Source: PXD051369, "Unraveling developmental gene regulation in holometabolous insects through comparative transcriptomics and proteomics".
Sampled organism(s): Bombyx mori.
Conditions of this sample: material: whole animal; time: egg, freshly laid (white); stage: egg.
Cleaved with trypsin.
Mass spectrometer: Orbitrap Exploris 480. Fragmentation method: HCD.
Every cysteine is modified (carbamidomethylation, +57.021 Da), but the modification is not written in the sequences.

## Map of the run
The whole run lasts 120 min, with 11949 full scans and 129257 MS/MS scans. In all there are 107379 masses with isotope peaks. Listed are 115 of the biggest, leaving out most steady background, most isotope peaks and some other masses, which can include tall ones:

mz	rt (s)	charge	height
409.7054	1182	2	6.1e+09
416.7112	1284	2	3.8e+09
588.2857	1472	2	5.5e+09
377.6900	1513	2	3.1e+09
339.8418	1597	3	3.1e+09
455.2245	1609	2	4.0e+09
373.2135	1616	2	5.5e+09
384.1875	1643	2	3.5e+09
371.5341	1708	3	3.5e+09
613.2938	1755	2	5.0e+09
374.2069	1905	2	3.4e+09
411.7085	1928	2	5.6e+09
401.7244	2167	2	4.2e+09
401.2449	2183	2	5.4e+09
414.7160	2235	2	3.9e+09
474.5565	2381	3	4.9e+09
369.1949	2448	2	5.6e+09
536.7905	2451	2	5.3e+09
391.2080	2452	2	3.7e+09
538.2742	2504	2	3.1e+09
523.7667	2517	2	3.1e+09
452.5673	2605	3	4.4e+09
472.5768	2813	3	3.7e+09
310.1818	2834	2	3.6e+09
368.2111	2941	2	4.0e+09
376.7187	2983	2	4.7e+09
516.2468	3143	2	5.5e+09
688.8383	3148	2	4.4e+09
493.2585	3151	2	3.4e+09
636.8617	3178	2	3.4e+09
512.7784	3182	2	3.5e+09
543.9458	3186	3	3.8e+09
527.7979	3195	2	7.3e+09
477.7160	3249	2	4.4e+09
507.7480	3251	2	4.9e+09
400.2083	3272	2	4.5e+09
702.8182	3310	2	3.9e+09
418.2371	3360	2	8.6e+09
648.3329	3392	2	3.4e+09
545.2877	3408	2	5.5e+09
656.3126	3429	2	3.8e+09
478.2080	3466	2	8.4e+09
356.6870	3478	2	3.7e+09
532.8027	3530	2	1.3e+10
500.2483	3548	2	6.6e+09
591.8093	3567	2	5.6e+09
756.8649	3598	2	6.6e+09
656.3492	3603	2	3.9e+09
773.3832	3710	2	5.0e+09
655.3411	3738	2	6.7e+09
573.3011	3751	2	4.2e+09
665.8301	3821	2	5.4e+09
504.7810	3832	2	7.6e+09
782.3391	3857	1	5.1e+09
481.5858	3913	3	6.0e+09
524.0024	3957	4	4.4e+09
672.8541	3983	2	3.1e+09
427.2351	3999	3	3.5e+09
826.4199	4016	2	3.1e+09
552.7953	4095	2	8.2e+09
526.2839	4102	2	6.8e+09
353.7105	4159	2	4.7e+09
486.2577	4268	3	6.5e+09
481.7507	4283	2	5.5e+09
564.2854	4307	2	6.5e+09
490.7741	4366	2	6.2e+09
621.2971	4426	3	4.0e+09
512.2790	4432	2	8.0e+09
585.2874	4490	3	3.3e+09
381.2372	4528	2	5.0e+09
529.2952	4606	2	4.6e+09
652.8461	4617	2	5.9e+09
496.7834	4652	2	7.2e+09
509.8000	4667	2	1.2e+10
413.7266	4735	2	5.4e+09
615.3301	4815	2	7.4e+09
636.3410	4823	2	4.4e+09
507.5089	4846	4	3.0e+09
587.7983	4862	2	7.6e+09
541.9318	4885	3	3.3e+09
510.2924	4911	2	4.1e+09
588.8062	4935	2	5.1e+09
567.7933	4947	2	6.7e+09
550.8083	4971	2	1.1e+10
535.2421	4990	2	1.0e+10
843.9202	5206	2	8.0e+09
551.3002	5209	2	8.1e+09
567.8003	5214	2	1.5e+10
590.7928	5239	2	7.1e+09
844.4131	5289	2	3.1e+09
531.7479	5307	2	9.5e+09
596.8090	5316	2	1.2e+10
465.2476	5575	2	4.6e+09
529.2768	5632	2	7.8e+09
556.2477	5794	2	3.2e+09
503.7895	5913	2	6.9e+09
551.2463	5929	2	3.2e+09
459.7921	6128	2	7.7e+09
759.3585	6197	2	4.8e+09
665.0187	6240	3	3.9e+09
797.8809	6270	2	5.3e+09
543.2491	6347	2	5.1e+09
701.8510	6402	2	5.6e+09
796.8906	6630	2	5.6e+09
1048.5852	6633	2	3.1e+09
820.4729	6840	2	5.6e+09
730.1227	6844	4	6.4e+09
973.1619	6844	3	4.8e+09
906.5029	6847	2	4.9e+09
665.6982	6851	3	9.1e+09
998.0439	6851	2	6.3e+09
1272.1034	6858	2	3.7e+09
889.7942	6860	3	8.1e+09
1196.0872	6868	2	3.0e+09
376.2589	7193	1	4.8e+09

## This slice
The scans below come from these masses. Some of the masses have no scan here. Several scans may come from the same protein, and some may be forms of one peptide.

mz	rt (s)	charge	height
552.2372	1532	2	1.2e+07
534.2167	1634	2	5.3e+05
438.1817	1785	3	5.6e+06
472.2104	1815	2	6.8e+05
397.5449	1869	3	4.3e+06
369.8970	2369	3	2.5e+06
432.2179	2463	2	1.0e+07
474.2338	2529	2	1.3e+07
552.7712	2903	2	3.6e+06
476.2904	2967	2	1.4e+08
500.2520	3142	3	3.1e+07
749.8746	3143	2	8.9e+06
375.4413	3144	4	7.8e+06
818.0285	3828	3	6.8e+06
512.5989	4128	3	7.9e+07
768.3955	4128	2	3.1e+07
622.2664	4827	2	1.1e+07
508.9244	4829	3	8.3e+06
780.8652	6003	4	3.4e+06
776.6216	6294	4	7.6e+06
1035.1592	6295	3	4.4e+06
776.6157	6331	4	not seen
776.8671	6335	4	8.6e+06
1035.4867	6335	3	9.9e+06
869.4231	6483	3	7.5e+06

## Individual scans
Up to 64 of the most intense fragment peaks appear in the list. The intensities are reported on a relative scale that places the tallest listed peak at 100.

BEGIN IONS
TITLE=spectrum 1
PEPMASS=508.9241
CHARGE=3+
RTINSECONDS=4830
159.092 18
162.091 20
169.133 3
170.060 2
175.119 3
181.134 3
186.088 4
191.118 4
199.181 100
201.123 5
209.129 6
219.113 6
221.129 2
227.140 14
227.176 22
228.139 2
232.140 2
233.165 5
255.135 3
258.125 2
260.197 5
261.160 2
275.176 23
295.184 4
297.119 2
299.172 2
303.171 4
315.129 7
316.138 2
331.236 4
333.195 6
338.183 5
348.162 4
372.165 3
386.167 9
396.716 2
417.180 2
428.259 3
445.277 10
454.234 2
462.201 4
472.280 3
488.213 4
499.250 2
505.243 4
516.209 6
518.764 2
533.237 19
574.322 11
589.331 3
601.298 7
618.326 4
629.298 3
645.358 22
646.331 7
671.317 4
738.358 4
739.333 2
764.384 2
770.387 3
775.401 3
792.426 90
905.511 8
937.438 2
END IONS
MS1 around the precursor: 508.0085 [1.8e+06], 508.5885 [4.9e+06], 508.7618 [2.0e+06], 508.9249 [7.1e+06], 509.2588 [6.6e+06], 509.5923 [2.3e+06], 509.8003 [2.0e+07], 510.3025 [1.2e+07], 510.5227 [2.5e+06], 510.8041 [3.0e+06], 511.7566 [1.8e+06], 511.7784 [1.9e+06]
Assignment: [+26.0157]-LYWANIHETSHK (35%)
Identified fragments: imm W = 159.09 | a2 = 275.18 | b2 = 303.17 | y4-H2O = 454.23 | y9(2+) = 518.76 | y5 = 601.30 | y6 = 738.36 | b6-NH3 = 770.39

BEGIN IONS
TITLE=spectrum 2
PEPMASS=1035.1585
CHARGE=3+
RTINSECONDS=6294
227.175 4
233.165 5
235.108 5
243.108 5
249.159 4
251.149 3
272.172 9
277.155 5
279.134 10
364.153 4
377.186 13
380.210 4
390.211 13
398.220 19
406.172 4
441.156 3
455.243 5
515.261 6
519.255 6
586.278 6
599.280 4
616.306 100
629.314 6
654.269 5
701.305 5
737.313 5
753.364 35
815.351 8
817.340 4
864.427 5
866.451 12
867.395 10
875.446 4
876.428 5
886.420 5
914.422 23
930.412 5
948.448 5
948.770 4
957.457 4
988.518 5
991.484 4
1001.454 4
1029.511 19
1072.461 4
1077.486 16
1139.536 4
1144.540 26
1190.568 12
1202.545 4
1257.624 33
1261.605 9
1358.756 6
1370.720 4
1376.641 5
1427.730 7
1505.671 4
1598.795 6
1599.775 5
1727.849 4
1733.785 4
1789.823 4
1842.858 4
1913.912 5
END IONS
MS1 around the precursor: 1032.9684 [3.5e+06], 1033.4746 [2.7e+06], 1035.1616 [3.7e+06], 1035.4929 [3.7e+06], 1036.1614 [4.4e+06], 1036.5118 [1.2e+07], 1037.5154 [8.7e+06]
Assignment: FLHGMDNVYLADEGNGIIDYLHPEGTGR (99%)
Identified fragments: internal II = 227.18 | a2 = 233.17 | internal YL-CO = 249.16 | internal LH = 251.15 | internal YL = 277.16 | y7(2+) = 377.19 | b3-H2O = 380.21 | y4 = 390.21 | b3 = 398.22 | internal HGMD = 441.16 | b4 = 455.24 | y9(2+) = 515.26 | y5 = 519.26 | b5 = 586.28 | y6-NH3 = 599.28 | y6 = 616.31 | y11(2+) = 629.31 | b6 = 701.31 | y7 = 753.36 | b7 = 815.35 | y16(2+) = 864.43 | y8 = 866.45 | b16(2+) = 867.40 | b8 = 914.42 | y18-H2O(2+) = 948.45 | y18(2+) = 957.46 | y9 = 1029.51 | b9 = 1077.49 | y10 = 1144.54 | b10 = 1190.57 | y11 = 1257.62 | b11 = 1261.61 | y12 = 1370.72 | b12 = 1376.64 | y13 = 1427.73 | b13 = 1505.67 | y15 = 1598.80 | y16 = 1727.85 | b16 = 1733.79 | y17 = 1842.86 | y18 = 1913.91

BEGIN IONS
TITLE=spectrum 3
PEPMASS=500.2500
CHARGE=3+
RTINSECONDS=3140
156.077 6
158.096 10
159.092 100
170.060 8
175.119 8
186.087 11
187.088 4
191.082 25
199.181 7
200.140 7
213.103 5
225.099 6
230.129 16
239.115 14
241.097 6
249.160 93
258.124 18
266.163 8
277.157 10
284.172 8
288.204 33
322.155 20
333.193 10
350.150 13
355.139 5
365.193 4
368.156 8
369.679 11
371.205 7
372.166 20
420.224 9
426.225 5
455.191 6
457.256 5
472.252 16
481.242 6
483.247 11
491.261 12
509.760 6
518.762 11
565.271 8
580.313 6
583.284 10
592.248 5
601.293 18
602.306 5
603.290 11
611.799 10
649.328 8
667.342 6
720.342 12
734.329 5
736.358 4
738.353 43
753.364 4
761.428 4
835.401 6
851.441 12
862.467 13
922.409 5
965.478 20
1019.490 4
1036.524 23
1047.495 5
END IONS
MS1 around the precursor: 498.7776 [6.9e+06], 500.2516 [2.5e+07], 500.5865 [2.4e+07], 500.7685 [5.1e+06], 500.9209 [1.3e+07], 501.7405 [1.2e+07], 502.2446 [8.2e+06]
Assignment: LYWANIHETSHK (90%)
Identified fragments: imm W = 159.09 | internal AN = 186.09 | internal SH = 225.10 | internal WA-CO = 230.13 | a2 = 249.16 | internal WA = 258.12 | y2-H2O = 266.16 | b2 = 277.16 | y2 = 284.17 | internal YW-CO = 322.16 | internal YW = 350.15 | internal NIH = 365.19 | y6(2+) = 369.68 | y3 = 371.21 | internal WAN = 372.17 | y7(2+) = 426.23 | internal HETS = 455.19 | y4 = 472.25 | y8(2+) = 483.25 | y9-H2O(2+) = 509.76 | y9(2+) = 518.76 | y5-H2O = 583.28 | y5 = 601.29 | y10-NH3(2+) = 603.29 | y10(2+) = 611.80 | y6-H2O = 720.34 | y6 = 738.35 | y7 = 851.44 | y8 = 965.48 | y9-NH3 = 1019.49 | y9 = 1036.52
Probable co-eluting peptide: HTELVSWK [z=2] - b2 = 239.12 | y2 = 333.19 | b3 = 368.16 | y3 = 420.22 | b4 = 481.24 | b5 = 580.31 | b6 = 667.34 | y7 = 862.47

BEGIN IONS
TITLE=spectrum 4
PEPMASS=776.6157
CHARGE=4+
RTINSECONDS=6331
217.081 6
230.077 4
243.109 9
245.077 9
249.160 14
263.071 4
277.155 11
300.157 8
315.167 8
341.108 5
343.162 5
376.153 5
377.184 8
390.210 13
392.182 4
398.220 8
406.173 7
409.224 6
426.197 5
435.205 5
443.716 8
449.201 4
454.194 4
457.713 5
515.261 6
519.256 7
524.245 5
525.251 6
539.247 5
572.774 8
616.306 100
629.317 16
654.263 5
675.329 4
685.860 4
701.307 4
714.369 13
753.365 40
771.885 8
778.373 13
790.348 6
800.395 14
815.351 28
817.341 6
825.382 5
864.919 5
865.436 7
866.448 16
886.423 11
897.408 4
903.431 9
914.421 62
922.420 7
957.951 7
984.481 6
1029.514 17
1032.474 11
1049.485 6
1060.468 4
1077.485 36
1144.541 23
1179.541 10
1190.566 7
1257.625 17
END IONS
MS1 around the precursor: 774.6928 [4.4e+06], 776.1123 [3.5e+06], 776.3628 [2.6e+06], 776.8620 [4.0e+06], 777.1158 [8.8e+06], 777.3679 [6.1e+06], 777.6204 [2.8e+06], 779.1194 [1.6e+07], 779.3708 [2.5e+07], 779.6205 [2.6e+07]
Same neutral mass as scan 2, at another charge. Shared peaks include scan 2's y7, y7(2+), y8, y9, y9(2+), y10, y11 and y11(2+).
Assignment: FLHGMDNVYLADEGNGIIDYLHPEGTGR (90%)
Identified fragments: internal DE-CO = 217.08 | internal DN = 230.08 | internal DE = 245.08 | internal YL-CO = 249.16 | internal YL = 277.16 | internal LAD = 300.16 | y7(2+) = 377.18 | y4 = 390.21 | internal IDY = 392.18 | b3 = 398.22 | b8-NH3(2+) = 449.20 | b8(2+) = 457.71 | y9(2+) = 515.26 | y5 = 519.26 | b9(2+) = 539.25 | y10(2+) = 572.77 | y6 = 616.31 | y11(2+) = 629.32 | y12(2+) = 685.86 | b6 = 701.31 | y13(2+) = 714.37 | y7 = 753.37 | b7 = 815.35 | y8 = 866.45 | a8 = 886.42 | b8 = 914.42 | y9 = 1029.51 | a9 = 1049.49 | b9-NH3 = 1060.47 | b9 = 1077.49 | y10 = 1144.54 | b10 = 1190.57 | y11 = 1257.63

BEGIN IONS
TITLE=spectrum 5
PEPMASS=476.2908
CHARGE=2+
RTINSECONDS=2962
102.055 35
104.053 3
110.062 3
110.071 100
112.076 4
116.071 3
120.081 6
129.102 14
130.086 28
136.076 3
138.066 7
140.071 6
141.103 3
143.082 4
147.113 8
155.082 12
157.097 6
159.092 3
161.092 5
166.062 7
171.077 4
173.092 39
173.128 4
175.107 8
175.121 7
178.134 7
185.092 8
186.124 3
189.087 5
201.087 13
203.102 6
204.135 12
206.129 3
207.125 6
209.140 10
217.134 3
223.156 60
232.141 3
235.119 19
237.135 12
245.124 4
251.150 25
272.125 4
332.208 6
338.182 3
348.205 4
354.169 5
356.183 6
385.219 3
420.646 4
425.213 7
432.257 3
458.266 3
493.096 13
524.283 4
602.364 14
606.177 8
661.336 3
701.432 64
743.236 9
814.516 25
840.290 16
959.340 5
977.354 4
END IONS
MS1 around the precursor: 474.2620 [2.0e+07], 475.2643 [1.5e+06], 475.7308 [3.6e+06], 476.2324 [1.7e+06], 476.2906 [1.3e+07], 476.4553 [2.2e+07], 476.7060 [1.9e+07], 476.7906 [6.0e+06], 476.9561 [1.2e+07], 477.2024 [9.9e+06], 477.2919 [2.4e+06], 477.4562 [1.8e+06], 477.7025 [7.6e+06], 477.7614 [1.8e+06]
Assignment: HIVTVNIR (99%)
Identified fragments: imm H = 110.07 | y1 = 175.12 | b4-H2O(2+) = 217.13 | a2 = 223.16 | b2 = 251.15 | b3-H2O = 332.21 | y3-NH3 = 385.22 | y5 = 602.36 | y6 = 701.43 | y7 = 814.52

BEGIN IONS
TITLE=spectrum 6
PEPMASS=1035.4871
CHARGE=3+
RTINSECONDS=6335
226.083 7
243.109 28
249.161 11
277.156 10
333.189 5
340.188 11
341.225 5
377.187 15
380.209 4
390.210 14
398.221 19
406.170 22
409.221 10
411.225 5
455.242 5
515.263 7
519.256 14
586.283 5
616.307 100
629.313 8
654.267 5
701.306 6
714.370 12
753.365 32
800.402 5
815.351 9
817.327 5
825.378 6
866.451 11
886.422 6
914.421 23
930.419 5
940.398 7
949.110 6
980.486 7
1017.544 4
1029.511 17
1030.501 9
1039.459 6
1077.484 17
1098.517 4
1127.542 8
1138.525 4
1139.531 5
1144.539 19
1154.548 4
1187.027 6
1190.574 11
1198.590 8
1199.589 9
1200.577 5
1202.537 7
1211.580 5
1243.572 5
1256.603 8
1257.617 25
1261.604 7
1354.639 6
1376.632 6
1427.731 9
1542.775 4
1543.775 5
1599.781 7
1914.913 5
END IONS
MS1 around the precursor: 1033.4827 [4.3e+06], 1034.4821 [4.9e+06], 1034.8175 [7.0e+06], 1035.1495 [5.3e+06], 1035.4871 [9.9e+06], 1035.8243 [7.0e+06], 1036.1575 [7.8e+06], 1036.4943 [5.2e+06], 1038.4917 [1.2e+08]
Relative to scan 2, the neutral mass is about 0.99 Da heavier. The peaks in common include that scan's y7(2+), y8, y9, y9(2+), y10, y11, y11(2+) and y13. Moved by the same mass: that scan's y15 to 1599.78.
Assignment: FLHGMDNVYLADEGN[+0.9840]GIIDYLHPEGTGR (98%)
Identified fragments: internal YL-CO = 249.16 | internal YL = 277.16 | y3 = 333.19 | y7(2+) = 377.19 | b3-H2O = 380.21 | y4 = 390.21 | b3 = 398.22 | b4 = 455.24 | y9(2+) = 515.26 | y5 = 519.26 | b5 = 586.28 | y6 = 616.31 | y11(2+) = 629.31 | b6 = 701.31 | y13(2+) = 714.37 | y7 = 753.37 | y15(2+) = 800.40 | b7 = 815.35 | y8 = 866.45 | a8 = 886.42 | b8 = 914.42 | y9 = 1029.51 | b9 = 1077.48 | y10 = 1144.54 | b10 = 1190.57 | y11 = 1257.62 | b11 = 1261.60 | b12 = 1376.63 | y13 = 1427.73 | y14 = 1542.78 | y14 isotope = 1543.78 | y15 = 1599.78

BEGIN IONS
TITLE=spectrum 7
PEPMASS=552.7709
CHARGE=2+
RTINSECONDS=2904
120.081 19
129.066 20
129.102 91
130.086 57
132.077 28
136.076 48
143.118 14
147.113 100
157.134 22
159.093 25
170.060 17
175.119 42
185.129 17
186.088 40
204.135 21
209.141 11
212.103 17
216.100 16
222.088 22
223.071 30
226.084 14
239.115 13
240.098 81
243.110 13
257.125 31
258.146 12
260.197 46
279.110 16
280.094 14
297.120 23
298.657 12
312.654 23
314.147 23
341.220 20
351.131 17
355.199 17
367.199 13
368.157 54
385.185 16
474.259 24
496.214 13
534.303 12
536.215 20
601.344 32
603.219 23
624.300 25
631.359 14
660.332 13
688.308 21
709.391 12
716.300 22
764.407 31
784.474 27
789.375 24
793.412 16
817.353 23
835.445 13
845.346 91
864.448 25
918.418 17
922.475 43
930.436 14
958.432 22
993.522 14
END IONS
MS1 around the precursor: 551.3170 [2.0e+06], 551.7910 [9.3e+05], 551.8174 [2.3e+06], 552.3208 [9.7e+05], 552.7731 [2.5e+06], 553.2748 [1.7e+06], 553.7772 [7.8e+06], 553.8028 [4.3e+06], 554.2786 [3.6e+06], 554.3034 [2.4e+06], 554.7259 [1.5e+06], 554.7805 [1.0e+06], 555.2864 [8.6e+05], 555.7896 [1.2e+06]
Assignment: [+42.0106]-DRECIELK (75%)
Identified fragments: y1-H2O = 129.10 | y1-NH3 = 130.09 | y1 = 147.11 | y2 = 260.20 | b2-NH3 = 297.12 | b2 = 314.15 | b4 = 603.22 | a5 = 688.31 | b5 = 716.30 | a6 = 817.35 | b6 = 845.35 | a7 = 930.44 | b7 = 958.43

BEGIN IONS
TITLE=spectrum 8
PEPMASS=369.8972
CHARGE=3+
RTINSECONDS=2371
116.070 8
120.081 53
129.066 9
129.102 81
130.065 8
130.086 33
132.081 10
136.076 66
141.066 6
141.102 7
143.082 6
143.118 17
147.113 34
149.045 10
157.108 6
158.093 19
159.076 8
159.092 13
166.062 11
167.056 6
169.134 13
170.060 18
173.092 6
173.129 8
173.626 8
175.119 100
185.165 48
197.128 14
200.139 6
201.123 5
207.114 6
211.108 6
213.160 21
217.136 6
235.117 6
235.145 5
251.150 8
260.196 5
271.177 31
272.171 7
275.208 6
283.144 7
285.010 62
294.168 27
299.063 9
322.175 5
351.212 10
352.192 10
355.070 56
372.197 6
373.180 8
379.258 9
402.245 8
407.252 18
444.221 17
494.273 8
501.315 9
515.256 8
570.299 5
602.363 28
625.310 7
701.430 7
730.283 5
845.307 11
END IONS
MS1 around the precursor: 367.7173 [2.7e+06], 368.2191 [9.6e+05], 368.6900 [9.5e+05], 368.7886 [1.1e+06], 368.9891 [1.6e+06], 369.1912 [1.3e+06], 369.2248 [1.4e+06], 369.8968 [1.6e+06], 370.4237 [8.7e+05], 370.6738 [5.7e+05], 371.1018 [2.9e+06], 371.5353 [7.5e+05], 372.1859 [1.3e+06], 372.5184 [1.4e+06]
Relative to scan 5, this peptide measures about 156.10 Da heavier. Shared peaks include that scan's y1, y5 and y6. Shifted by that mass: scan 5's b2 to 407.25 (b3 here).
Assignment: RHIVTVNIR (99%)
Identified fragments: y1-H2O = 157.11 | y1-NH3 = 158.09 | y1 = 175.12 | y2-NH3 = 271.18 | b2 = 294.17 | a3 = 379.26 | y3 = 402.25 | b3 = 407.25 | y4 = 501.32 | y5 = 602.36 | y6 = 701.43

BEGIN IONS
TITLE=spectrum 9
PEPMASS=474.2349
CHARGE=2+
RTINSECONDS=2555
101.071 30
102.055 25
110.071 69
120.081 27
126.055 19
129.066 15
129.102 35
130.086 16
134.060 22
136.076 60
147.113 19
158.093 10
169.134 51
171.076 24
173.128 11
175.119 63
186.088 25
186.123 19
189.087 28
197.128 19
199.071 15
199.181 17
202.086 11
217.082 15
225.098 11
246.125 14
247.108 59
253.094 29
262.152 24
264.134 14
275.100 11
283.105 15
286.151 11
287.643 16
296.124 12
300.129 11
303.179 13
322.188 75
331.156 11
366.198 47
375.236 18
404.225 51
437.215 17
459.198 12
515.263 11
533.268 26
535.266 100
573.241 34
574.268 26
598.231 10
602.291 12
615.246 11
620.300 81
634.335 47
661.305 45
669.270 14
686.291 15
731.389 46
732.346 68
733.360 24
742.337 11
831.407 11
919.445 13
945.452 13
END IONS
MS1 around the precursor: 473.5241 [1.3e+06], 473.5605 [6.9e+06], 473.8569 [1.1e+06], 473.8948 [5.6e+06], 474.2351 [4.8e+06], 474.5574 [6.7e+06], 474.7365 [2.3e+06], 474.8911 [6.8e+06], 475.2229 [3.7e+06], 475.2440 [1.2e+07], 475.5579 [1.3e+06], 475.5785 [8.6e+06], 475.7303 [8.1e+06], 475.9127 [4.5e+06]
Assignment: ESPVCISR (99%)
Identified fragments: a1 = 102.06 | y1-NH3 = 158.09 | y1 = 175.12 | a2 = 189.09 | b2-H2O = 199.07 | b2 = 217.08 | y2 = 262.15 | b3-H2O = 296.12 | y6(2+) = 366.20 | y3 = 375.24 | y4 = 535.27 | b5 = 573.24 | y5 = 634.34 | y6 = 731.39
Probable co-eluting peptide: NTFHDAISETQR [z=3] - y2 = 303.18 | y3 = 404.23 | y4 = 533.27 | y5 = 620.30 | b6 = 686.29 | y8 = 919.45

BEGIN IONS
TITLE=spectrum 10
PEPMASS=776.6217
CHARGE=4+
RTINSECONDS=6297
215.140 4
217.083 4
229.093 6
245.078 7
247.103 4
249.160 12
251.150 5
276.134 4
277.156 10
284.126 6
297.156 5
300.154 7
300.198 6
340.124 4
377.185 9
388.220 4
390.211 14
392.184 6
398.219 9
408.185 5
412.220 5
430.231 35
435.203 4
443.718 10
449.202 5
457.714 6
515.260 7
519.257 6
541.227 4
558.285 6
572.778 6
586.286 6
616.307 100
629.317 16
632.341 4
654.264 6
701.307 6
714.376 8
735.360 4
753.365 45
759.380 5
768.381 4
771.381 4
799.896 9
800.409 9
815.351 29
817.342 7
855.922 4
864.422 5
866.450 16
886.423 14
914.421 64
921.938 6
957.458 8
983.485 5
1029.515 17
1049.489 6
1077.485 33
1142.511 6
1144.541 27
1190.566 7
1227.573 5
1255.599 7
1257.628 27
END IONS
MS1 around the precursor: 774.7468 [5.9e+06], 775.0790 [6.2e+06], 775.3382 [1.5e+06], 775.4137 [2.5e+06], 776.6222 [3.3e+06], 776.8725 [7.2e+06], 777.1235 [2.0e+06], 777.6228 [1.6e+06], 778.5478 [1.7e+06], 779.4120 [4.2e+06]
The same neutral mass as scan 2, in a different charge state and at about the same time. The peaks in common include scan 2's y8, y9, y9(2+), y10, y11, y11(2+), y16(2+) and y18(2+).
Assignment: FLHGMDNVYLADEGNGIIDYLHPEGTGR (99%)
Identified fragments: internal DE-CO = 217.08 | internal GNG = 229.09 | internal DE = 245.08 | internal YL-CO = 249.16 | internal LH = 251.15 | internal YL = 277.16 | internal PEG = 284.13 | internal LAD = 300.15 | y7(2+) = 377.19 | y4 = 390.21 | internal IDY = 392.18 | b3 = 398.22 | b8-NH3(2+) = 449.20 | b8(2+) = 457.71 | y9(2+) = 515.26 | y5 = 519.26 | a5 = 558.29 | y10(2+) = 572.78 | b5 = 586.29 | y6 = 616.31 | y11(2+) = 629.32 | b6 = 701.31 | y13(2+) = 714.38 | y7-H2O = 735.36 | y7 = 753.37 | y15(2+) = 799.90 | b7 = 815.35 | y16(2+) = 864.42 | y8 = 866.45 | a8 = 886.42 | b8 = 914.42 | y17(2+) = 921.94 | y18(2+) = 957.46 | y9 = 1029.52 | a9 = 1049.49 | b9 = 1077.49 | y10 = 1144.54 | b10 = 1190.57 | y11 = 1257.63

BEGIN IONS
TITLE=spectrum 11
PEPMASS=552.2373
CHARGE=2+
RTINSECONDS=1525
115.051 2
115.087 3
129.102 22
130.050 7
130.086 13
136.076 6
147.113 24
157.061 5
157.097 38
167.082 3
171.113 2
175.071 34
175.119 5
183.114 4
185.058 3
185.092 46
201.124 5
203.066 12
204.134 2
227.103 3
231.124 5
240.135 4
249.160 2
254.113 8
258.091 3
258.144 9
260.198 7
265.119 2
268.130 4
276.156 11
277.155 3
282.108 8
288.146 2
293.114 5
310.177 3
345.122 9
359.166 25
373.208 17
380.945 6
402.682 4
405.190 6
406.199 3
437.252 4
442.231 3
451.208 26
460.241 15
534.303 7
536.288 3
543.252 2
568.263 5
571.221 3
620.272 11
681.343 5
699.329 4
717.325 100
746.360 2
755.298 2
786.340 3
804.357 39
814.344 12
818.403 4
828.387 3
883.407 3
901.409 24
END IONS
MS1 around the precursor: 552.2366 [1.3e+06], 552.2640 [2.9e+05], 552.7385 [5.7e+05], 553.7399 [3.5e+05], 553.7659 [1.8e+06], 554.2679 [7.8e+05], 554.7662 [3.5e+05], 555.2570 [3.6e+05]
Assignment: DSPSPCSPEK (99%)
Identified fragments: y1-H2O = 129.10 | y1-NH3 = 130.09 | y1 = 147.11 | internal SP-CO = 157.10 | internal SP-H2O = 167.08 | a2 = 175.07 | b2-H2O = 185.06 | internal SP = 185.09 | b2 = 203.07 | internal PE = 227.10 | internal PC = 258.09 | y2-H2O = 258.14 | y2 = 276.16 | b3-H2O = 282.11 | internal SPC = 345.12 | y6(2+) = 359.17 | y3 = 373.21 | y7(2+) = 402.68 | y4-H2O = 442.23 | y8(2+) = 451.21 | y4 = 460.24 | internal PCSPE = 571.22 | y5 = 620.27 | y6 = 717.33 | y7-H2O = 786.34 | y7 = 804.36 | y8 = 901.41

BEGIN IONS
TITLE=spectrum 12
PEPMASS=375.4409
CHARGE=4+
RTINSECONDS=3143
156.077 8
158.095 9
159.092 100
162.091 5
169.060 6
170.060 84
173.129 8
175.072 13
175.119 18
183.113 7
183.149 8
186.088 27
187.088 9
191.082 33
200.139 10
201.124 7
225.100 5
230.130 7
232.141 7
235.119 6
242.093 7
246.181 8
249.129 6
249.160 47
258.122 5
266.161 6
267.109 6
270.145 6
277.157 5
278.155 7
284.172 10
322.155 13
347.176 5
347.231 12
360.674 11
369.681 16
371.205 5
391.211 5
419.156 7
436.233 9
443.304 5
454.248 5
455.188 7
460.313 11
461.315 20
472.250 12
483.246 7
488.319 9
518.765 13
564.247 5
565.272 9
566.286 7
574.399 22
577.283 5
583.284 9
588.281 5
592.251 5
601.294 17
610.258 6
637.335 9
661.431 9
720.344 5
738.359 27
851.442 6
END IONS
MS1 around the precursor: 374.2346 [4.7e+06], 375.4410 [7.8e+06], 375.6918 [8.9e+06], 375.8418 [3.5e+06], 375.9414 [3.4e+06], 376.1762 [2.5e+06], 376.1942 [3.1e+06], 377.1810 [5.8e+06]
Same neutral mass as scan 3, at another charge and at about the same time. Recurring here: that scan's y3, y4, y5, y6, y6(2+), y7, y8(2+) and y9(2+).
Assignment: LYWANIHETSHK (99%)
Identified fragments: imm W = 159.09 | a2 = 249.16 | y2-H2O = 266.16 | b2 = 277.16 | y2 = 284.17 | y6-H2O(2+) = 360.67 | y6(2+) = 369.68 | y3 = 371.21 | internal ANIH = 436.23 | y4-H2O = 454.25 | internal HETS = 455.19 | y4 = 472.25 | y8(2+) = 483.25 | y9(2+) = 518.77 | y5-H2O = 583.28 | y5 = 601.29 | y6-H2O = 720.34 | y6 = 738.36 | y7 = 851.44

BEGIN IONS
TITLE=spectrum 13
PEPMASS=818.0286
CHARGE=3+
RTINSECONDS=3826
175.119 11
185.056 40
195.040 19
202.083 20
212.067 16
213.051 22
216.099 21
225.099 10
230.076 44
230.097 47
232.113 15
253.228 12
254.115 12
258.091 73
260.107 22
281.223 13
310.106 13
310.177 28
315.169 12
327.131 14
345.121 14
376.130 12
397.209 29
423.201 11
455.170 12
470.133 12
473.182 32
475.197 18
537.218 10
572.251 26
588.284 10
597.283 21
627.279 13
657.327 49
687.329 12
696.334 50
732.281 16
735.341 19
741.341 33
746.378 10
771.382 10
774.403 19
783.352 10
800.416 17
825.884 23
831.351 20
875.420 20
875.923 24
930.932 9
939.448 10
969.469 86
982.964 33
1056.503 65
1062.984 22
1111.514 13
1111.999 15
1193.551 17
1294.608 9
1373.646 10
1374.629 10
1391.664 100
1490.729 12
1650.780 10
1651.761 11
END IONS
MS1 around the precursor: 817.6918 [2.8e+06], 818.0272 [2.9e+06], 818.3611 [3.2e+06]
Assignment: DNPCSQVCVPTHSPTNPYSYK picked at isotope +1 (99%)
Identified fragments: a2 = 202.08 | b2-H2O = 212.07 | b2-NH3 = 213.05 | internal SQ = 216.10 | internal HS = 225.10 | b2 = 230.08 | internal PC-CO = 230.10 | internal VC-CO = 232.11 | internal PC = 258.09 | internal VC = 260.11 | b3-NH3 = 310.11 | y2 = 310.18 | internal SQV = 315.17 | b3 = 327.13 | internal PCS = 345.12 | internal CSQ = 376.13 | y3 = 397.21 | internal PTHS = 423.20 | b4-NH3 = 470.13 | internal PCSQ = 473.18 | internal CSQV = 475.20 | internal PCSQV = 572.25 | y10-H2O(2+) = 588.28 | y10(2+) = 597.28 | y5 = 657.33 | y12-H2O(2+) = 687.33 | y12(2+) = 696.33 | internal PCSQVC = 732.28 | y19(3+) = 741.34 | y14(2+) = 825.88 | y15(2+) = 875.42 | y15(2+) isotope = 875.92 | y16-NH3(2+) = 930.93 | y16(2+) = 939.45 | y8 = 969.47 | y17(2+) = 982.96 | y9 = 1056.50 | y18(2+) = 1062.98 | y19(2+) = 1111.51 | y10 = 1193.55 | y11 = 1294.61 | y12-H2O = 1373.65 | y12-NH3 = 1374.63 | y12 = 1391.66 | y13 = 1490.73 | y14 = 1650.78

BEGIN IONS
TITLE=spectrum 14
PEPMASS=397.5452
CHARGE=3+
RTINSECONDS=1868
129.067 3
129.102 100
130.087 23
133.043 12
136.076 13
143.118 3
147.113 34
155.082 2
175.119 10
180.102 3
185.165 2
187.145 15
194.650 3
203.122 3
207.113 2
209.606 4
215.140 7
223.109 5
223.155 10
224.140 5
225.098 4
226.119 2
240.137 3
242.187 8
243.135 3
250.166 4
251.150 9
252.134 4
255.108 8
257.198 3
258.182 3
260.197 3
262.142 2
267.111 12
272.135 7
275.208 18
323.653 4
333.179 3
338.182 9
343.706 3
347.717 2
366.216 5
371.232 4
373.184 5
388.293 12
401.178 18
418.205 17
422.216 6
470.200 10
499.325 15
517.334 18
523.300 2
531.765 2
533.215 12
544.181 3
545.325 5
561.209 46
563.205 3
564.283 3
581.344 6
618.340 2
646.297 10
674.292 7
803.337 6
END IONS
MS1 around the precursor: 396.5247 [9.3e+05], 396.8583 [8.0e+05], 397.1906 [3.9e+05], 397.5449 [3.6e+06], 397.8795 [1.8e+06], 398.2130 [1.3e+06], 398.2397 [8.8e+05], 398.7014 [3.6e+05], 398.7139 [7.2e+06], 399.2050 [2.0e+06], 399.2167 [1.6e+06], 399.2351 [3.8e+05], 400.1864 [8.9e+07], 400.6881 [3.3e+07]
Assignment: DRECIELKK (99%)
Identified fragments: y1-H2O = 129.10 | y1-NH3 = 130.09 | imm C(cam) = 133.04 | y1 = 147.11 | y3(2+) = 194.65 | y4-H2O(2+) = 250.17 | b2-NH3 = 255.11 | y2-H2O = 257.20 | y2-NH3 = 258.18 | b2 = 272.14 | y2 = 275.21 | internal ELK = 371.23 | a3 = 373.18 | y3 = 388.29 | b3 = 401.18 | y4-H2O = 499.33 | y4 = 517.33 | a4 = 533.22 | b4-NH3 = 544.18 | b4 = 561.21 | a5 = 646.30 | b5 = 674.29 | b6 = 803.34

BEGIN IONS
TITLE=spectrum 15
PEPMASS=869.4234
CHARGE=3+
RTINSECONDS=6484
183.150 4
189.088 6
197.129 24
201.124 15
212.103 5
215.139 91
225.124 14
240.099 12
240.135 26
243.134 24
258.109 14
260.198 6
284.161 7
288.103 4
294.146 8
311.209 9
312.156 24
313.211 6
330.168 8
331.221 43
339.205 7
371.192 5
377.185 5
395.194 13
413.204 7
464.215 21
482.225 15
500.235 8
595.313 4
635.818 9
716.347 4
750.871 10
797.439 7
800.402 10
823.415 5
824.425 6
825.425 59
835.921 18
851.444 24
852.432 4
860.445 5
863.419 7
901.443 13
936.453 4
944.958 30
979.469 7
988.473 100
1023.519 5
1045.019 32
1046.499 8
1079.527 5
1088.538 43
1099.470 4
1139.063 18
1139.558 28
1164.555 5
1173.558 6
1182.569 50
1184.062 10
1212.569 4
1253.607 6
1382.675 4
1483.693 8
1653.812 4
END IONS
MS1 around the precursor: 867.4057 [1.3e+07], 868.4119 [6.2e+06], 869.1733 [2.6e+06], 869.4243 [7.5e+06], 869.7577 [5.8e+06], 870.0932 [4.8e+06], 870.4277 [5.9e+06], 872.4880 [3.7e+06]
Assignment: ELSTSISSMAVTENYIFWTDRR (99%)
Identified fragments: internal ST = 189.09 | internal LS = 201.12 | a2 = 215.14 | b2-H2O = 225.12 | b2 = 243.13 | b3-H2O = 312.16 | y2-H2O = 313.21 | b3 = 330.17 | y2 = 331.22 | b4-H2O = 413.20 | b5-H2O = 500.24 | y9(2+) = 635.82 | y5-NH3 = 716.35 | y11(2+) = 750.87 | y12(2+) = 800.40 | y13(2+) = 835.92 | precursor-H2O(3+) = 863.42 | y14(2+) = 901.44 | y15(2+) = 944.96 | y16-H2O(2+) = 979.47 | y16(2+) = 988.47 | y17(2+) = 1045.02 | y18-H2O(2+) = 1079.53 | y18(2+) = 1088.54 | y19(2+) = 1139.06 | y8-NH3 = 1139.56 | y20-H2O(2+) = 1173.56 | y20(2+) = 1182.57 | y9-NH3 = 1253.61 | y11-NH3 = 1483.69 | y13-NH3 = 1653.81

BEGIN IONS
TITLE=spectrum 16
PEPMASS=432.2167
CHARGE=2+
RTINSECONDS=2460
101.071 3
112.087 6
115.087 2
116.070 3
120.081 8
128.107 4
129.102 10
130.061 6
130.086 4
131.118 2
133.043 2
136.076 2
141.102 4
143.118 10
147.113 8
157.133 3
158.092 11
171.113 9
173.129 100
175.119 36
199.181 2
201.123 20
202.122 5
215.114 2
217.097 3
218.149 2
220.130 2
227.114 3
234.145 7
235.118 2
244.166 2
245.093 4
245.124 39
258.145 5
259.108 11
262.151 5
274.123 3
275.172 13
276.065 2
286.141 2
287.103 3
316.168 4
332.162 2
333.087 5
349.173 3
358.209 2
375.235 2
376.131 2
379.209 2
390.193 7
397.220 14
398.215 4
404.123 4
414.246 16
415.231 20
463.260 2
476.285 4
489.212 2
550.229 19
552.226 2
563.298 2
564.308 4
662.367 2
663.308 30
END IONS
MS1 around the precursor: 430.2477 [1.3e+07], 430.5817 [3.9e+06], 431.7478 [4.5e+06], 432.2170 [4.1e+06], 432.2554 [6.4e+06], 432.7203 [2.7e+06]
Assignment: SLLCDGAK (99%)
Identified fragments: y1-H2O = 129.10 | y1-NH3 = 130.09 | imm C(cam) = 133.04 | y1 = 147.11 | a2 = 173.13 | b2 = 201.12 | y2 = 218.15 | y3-NH3 = 258.15 | internal LC = 274.12 | y3 = 275.17 | internal CD = 276.07 | y6(2+) = 332.16 | internal CDG = 333.09 | y4 = 390.19 | internal CDGA = 404.12 | y5 = 550.23 | y6 = 663.31

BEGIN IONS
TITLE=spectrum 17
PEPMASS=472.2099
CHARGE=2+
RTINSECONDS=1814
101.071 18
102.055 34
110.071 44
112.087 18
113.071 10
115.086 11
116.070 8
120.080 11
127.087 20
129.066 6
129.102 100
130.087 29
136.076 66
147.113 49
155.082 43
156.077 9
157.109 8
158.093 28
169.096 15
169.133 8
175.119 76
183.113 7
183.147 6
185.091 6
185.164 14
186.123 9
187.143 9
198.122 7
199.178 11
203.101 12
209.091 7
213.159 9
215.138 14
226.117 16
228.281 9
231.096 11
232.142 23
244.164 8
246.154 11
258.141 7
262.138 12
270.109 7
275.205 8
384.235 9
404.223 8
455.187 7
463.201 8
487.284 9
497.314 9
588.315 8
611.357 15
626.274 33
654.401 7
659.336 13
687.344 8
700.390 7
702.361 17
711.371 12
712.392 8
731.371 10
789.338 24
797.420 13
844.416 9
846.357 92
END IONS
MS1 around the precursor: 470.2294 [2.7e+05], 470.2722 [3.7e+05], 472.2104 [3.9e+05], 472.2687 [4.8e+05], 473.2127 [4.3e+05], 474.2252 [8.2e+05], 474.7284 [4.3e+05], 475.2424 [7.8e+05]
Assignment: PGYYQCR (99%)
Identified fragments: imm Q = 101.07 | imm R-NH3 = 112.09 | a2 = 127.09 | imm Y = 136.08 | b2 = 155.08 | y1-H2O = 157.11 | y1-NH3 = 158.09 | y1 = 175.12 | y4 = 626.27 | y5 = 789.34 | y6 = 846.36

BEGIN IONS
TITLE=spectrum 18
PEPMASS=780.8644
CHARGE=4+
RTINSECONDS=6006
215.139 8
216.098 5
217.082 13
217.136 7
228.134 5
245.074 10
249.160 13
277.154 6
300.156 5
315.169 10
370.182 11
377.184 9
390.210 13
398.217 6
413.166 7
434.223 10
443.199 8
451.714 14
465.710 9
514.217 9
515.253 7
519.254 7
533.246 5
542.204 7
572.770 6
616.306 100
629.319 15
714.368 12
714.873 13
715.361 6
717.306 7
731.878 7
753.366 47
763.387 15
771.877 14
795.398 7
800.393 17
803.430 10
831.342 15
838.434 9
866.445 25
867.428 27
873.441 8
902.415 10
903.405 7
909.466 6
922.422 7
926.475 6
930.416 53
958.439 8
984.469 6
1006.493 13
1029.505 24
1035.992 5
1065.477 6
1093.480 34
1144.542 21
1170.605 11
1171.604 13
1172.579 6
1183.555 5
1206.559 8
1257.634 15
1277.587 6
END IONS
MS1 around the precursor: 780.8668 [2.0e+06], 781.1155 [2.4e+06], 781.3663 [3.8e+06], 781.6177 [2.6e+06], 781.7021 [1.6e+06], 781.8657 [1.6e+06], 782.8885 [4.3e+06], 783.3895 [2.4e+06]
Against scan 6, the neutral mass is about 15.99 Da heavier. The peaks in common include that scan's y8, y9, y9(2+), y10, y11, y11(2+), y13(2+) and y15(2+). Shifted by that mass: that scan's b6 to 717.31, b7 to 831.34, b8 to 930.42, b9 to 1093.48, b10 to 1206.56.
Assignment: FLHGM[+15.9949]DNVYLADEGN[+0.9840]GIIDYLHPEGTGR (95%)
Identified fragments: internal GTG = 216.10 | internal DE-CO = 217.08 | internal DE = 245.07 | internal YL-CO = 249.16 | internal YL = 277.15 | internal LAD = 300.16 | y7(2+) = 377.18 | y4 = 390.21 | b3 = 398.22 | b8(2+) = 465.71 | y9(2+) = 515.25 | y5 = 519.25 | y10(2+) = 572.77 | y6 = 616.31 | y11(2+) = 629.32 | y13(2+) = 714.37 | y13(2+) isotope = 714.87 | b6 = 717.31 | y7 = 753.37 | y14(2+) = 771.88 | y15(2+) = 800.39 | b7 = 831.34 | y8 = 866.45 | a8 = 902.42 | y17(2+) = 922.42 | b8 = 930.42 | y9 = 1029.51 | a9 = 1065.48 | b9 = 1093.48 | y10 = 1144.54 | b10 = 1206.56 | y11 = 1257.63 | b11 = 1277.59

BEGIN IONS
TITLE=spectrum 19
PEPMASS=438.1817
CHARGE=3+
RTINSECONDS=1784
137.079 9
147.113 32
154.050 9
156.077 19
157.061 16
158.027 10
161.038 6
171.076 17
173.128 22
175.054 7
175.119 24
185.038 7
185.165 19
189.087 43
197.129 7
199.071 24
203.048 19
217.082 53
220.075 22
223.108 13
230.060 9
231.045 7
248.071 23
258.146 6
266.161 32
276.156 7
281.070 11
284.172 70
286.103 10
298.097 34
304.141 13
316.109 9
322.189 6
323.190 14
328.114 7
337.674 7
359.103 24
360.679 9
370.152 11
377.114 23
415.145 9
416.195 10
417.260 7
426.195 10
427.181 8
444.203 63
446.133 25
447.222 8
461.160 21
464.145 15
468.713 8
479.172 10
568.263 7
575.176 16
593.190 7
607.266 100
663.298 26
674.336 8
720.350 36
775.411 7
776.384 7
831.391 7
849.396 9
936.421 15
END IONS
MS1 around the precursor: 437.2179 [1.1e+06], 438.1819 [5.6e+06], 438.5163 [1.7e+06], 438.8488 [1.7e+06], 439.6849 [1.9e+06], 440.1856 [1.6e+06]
Assignment: CSESEIYCHK (99%)
Identified fragments: y1 = 147.11 | internal SE-CO = 189.09 | internal SE-H2O = 199.07 | internal SE = 217.08 | a2 = 220.08 | b2-H2O = 230.06 | b2 = 248.07 | y2-H2O = 266.16 | y2 = 284.17 | internal CH = 298.10 | y4(2+) = 304.14 | b3-H2O = 359.10 | y5(2+) = 360.68 | b3 = 377.11 | y6-H2O(2+) = 416.20 | y3-H2O = 426.20 | y3-NH3 = 427.18 | y3 = 444.20 | b4-H2O = 446.13 | internal YCH = 461.16 | b4 = 464.15 | y7(2+) = 468.71 | b5-H2O = 575.18 | b5 = 593.19 | y4 = 607.27 | y5 = 720.35 | y6-H2O = 831.39 | y6 = 849.40 | y7 = 936.42

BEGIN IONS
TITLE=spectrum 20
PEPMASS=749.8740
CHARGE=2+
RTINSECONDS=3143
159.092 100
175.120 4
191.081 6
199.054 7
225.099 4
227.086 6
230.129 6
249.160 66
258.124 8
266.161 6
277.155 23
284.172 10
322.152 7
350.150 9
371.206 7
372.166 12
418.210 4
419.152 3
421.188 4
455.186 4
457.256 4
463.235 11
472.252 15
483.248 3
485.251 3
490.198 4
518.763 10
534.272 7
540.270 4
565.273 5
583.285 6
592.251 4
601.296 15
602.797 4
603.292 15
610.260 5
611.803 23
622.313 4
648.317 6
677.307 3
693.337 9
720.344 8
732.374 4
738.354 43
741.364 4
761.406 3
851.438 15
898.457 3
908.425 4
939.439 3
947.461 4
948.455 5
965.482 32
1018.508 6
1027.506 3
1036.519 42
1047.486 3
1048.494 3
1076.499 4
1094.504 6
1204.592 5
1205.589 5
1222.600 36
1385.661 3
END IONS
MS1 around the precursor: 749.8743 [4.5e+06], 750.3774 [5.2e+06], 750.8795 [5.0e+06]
Same neutral mass as scan 12, at another charge and at about the same time. Recurring here: that scan's y2, y3, y4, y5, y6, y7, y8(2+) and y9(2+).
Assignment: LYWANIHETSHK (99%)
Identified fragments: imm W = 159.09 | internal SH = 225.10 | internal WA-CO = 230.13 | a2 = 249.16 | internal WA = 258.12 | y2-H2O = 266.16 | b2 = 277.16 | y2 = 284.17 | internal YW = 350.15 | y3 = 371.21 | internal WAN = 372.17 | internal YWA = 421.19 | internal HETS = 455.19 | b3 = 463.24 | y4 = 472.25 | y8(2+) = 483.25 | internal WANI = 485.25 | y9(2+) = 518.76 | b4 = 534.27 | y5-H2O = 583.29 | y5 = 601.30 | y10-H2O(2+) = 602.80 | y10-NH3(2+) = 603.29 | y10(2+) = 611.80 | b5 = 648.32 | y11(2+) = 693.34 | y6-H2O = 720.34 | y6 = 738.35 | precursor-NH3(2+) = 741.36 | b6 = 761.41 | y7 = 851.44 | b7 = 898.46 | y8-NH3 = 948.46 | y8 = 965.48 | y9-H2O = 1018.51 | b8 = 1027.51 | y9 = 1036.52 | y10-H2O = 1204.59 | y10-H2O isotope = 1205.59 | y10 = 1222.60 | y11 = 1385.66

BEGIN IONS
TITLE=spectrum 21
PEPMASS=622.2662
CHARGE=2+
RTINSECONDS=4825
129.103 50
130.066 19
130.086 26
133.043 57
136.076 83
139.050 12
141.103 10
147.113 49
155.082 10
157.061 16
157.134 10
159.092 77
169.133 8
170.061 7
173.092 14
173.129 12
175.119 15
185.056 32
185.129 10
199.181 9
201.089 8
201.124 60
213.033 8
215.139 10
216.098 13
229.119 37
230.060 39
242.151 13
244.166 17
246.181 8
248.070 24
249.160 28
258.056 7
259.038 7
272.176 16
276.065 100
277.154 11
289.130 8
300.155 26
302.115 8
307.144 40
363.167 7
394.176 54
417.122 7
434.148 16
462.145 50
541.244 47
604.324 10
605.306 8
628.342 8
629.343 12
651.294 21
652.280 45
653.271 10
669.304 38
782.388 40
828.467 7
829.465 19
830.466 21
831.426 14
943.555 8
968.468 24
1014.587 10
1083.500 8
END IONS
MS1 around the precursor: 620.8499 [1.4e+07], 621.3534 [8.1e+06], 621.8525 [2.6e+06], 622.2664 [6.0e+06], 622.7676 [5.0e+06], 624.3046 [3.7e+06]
Assignment: CDWIQFSCK (99%)
Identified fragments: y1-H2O = 129.10 | y1-NH3 = 130.09 | a1 = 133.04 | y1 = 147.11 | imm W = 159.09 | internal IQ = 242.15 | a2 = 248.07 | b2-H2O = 258.06 | b2 = 276.07 | internal DW = 302.12 | y2 = 307.14 | internal QFS = 363.17 | y3 = 394.18 | a3 = 434.15 | b3 = 462.15 | y4 = 541.24 | y5-H2O = 651.29 | y5-NH3 = 652.28 | y5 = 669.30 | y6 = 782.39 | y7 = 968.47 | y8 = 1083.50

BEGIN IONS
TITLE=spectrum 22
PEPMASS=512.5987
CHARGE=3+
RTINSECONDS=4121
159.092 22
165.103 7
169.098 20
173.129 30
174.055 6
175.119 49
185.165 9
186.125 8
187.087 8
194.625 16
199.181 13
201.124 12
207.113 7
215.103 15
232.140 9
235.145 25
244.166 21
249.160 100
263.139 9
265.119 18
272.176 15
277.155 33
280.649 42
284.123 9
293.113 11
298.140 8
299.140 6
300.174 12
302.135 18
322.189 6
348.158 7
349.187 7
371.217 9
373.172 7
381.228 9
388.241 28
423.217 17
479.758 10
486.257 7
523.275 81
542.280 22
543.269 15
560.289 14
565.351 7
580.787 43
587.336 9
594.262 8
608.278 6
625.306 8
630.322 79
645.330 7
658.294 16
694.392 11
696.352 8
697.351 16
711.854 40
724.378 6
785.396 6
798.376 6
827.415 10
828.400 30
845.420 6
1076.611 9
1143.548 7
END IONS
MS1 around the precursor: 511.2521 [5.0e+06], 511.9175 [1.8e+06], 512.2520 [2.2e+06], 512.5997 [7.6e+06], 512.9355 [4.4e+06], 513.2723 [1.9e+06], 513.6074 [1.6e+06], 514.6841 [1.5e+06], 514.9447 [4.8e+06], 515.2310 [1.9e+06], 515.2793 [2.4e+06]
Assignment: IYVDSIGLDGDGRR (99%)
Identified fragments: internal SI-CO = 173.13 | y1 = 175.12 | y3(2+) = 194.63 | internal SI = 201.12 | internal VD = 215.10 | internal YV-CO = 235.15 | a2 = 249.16 | internal YV = 263.14 | b2 = 277.16 | y5(2+) = 280.65 | internal VDS-H2O = 284.12 | internal VDS = 302.14 | y3-NH3 = 371.22 | internal DSIG = 373.17 | y3 = 388.24 | y8(2+) = 423.22 | y9(2+) = 479.76 | y10(2+) = 523.28 | y5-H2O = 542.28 | y5-NH3 = 543.27 | y5 = 560.29 | y11(2+) = 580.79 | y12(2+) = 630.32 | y6-NH3 = 658.29 | y13(2+) = 711.85 | y8-H2O = 827.42 | y8-NH3 = 828.40 | y8 = 845.42 | y11-NH3 = 1143.55

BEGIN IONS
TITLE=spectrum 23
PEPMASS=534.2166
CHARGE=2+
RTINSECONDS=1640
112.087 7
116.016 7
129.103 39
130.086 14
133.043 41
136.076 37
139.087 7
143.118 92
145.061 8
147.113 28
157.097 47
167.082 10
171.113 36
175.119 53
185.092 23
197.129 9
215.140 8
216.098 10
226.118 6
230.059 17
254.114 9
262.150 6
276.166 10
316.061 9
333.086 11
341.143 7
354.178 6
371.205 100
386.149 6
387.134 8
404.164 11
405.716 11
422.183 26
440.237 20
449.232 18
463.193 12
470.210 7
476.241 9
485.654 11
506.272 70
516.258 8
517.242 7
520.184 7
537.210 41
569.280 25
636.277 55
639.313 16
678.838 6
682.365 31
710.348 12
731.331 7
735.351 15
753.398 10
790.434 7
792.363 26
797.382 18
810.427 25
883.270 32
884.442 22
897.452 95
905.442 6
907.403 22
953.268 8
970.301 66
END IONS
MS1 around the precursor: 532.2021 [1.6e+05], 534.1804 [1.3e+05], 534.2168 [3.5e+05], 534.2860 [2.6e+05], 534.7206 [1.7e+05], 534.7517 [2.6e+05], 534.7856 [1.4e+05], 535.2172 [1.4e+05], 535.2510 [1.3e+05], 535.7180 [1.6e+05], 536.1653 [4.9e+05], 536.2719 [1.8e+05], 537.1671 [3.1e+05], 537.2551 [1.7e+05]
Assignment: CN[+0.9840]GVVDCSR (99%)
Identified fragments: imm R-NH3 = 112.09 | a1 = 133.04 | y1 = 175.12 | y2 = 262.15 | b3-NH3 = 316.06 | b3 = 333.09 | y3-H2O = 404.16 | y3 = 422.18 | y4-NH3 = 520.18 | y4 = 537.21 | y5 = 636.28 | y6 = 735.35 | y7 = 792.36 | y8 = 907.40

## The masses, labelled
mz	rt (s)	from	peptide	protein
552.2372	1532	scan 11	DSPSPCSPEK	EGF-like domain-containing protein (A0A8R2R6E2)
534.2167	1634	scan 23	CN[+0.9840]GVVDCSR	EGF-like domain-containing protein (A0A8R2R6E2)
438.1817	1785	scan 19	CSESEIYCHK	EGF-like domain-containing protein (A0A8R2R6E2)
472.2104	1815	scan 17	PGYYQCR	EGF-like domain-containing protein (A0A8R2R6E2)
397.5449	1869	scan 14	DRECIELKK	EGF-like domain-containing protein (A0A8R2R6E2)
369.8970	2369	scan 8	RHIVTVNIR	EGF-like domain-containing protein (A0A8R2R6E2)
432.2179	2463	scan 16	SLLCDGAK	EGF-like domain-containing protein (A0A8R2R6E2)
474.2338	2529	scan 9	ESPVCISR	EGF-like domain-containing protein (A0A8R2R6E2)
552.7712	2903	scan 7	[+42.0106]-DRECIELK (uncertain)	EGF-like domain-containing protein (A0A8R2R6E2), if the peptide is right
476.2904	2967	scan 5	HIVTVNIR	EGF-like domain-containing protein (A0A8R2R6E2)
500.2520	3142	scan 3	LYWANIHETSHK	EGF-like domain-containing protein (A0A8R2R6E2)
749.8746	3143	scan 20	LYWANIHETSHK	EGF-like domain-containing protein (A0A8R2R6E2)
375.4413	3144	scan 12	LYWANIHETSHK	EGF-like domain-containing protein (A0A8R2R6E2)
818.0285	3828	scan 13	DNPCSQVCVPTHSPTNPYSYK picked at isotope +1	EGF-like domain-containing protein (A0A8R2R6E2)
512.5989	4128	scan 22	IYVDSIGLDGDGRR	EGF-like domain-containing protein (A0A8R2R6E2)
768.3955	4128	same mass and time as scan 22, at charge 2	IYVDSIGLDGDGRR	EGF-like domain-containing protein (A0A8R2R6E2)
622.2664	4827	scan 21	CDWIQFSCK	EGF-like domain-containing protein (A0A8R2R6E2)
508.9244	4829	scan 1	[+26.0157]-LYWANIHETSHK (only a guess)	EGF-like domain-containing protein (A0A8R2R6E2), if the peptide is right
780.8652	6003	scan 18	FLHGM[+15.9949]DNVYLADEGN[+0.9840]GIIDYLHPEGTGR	EGF-like domain-containing protein (A0A8R2R6E2)
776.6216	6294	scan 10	FLHGMDNVYLADEGNGIIDYLHPEGTGR	EGF-like domain-containing protein (A0A8R2R6E2)
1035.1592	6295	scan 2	FLHGMDNVYLADEGNGIIDYLHPEGTGR	EGF-like domain-containing protein (A0A8R2R6E2)
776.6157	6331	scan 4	FLHGMDNVYLADEGNGIIDYLHPEGTGR	EGF-like domain-containing protein (A0A8R2R6E2)
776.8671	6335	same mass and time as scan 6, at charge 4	FLHGMDNVYLADEGN[+0.9840]GIIDYLHPEGTGR	EGF-like domain-containing protein (A0A8R2R6E2)
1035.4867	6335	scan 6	FLHGMDNVYLADEGN[+0.9840]GIIDYLHPEGTGR	EGF-like domain-containing protein (A0A8R2R6E2)
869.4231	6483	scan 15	ELSTSISSMAVTENYIFWTDRR	EGF-like domain-containing protein (A0A8R2R6E2)

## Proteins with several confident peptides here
- Scans 2, 3, 4, 5, 6, 8, 9, 10, 11, 12, 13, 14, 15, 16, 17, 18, 19, 20, 21, 22 and 23: 15 peptides of EGF-like domain-containing protein (692651, A0A8R2R6E2). These scans cover residues 756-777, 785-812, 817-838, 842-853, 891-911, 931-940, 951-959, 992-1001, 1412-1436 and 1495-1510 of its 2208 residues. Scans 1 and 7 may belong here too.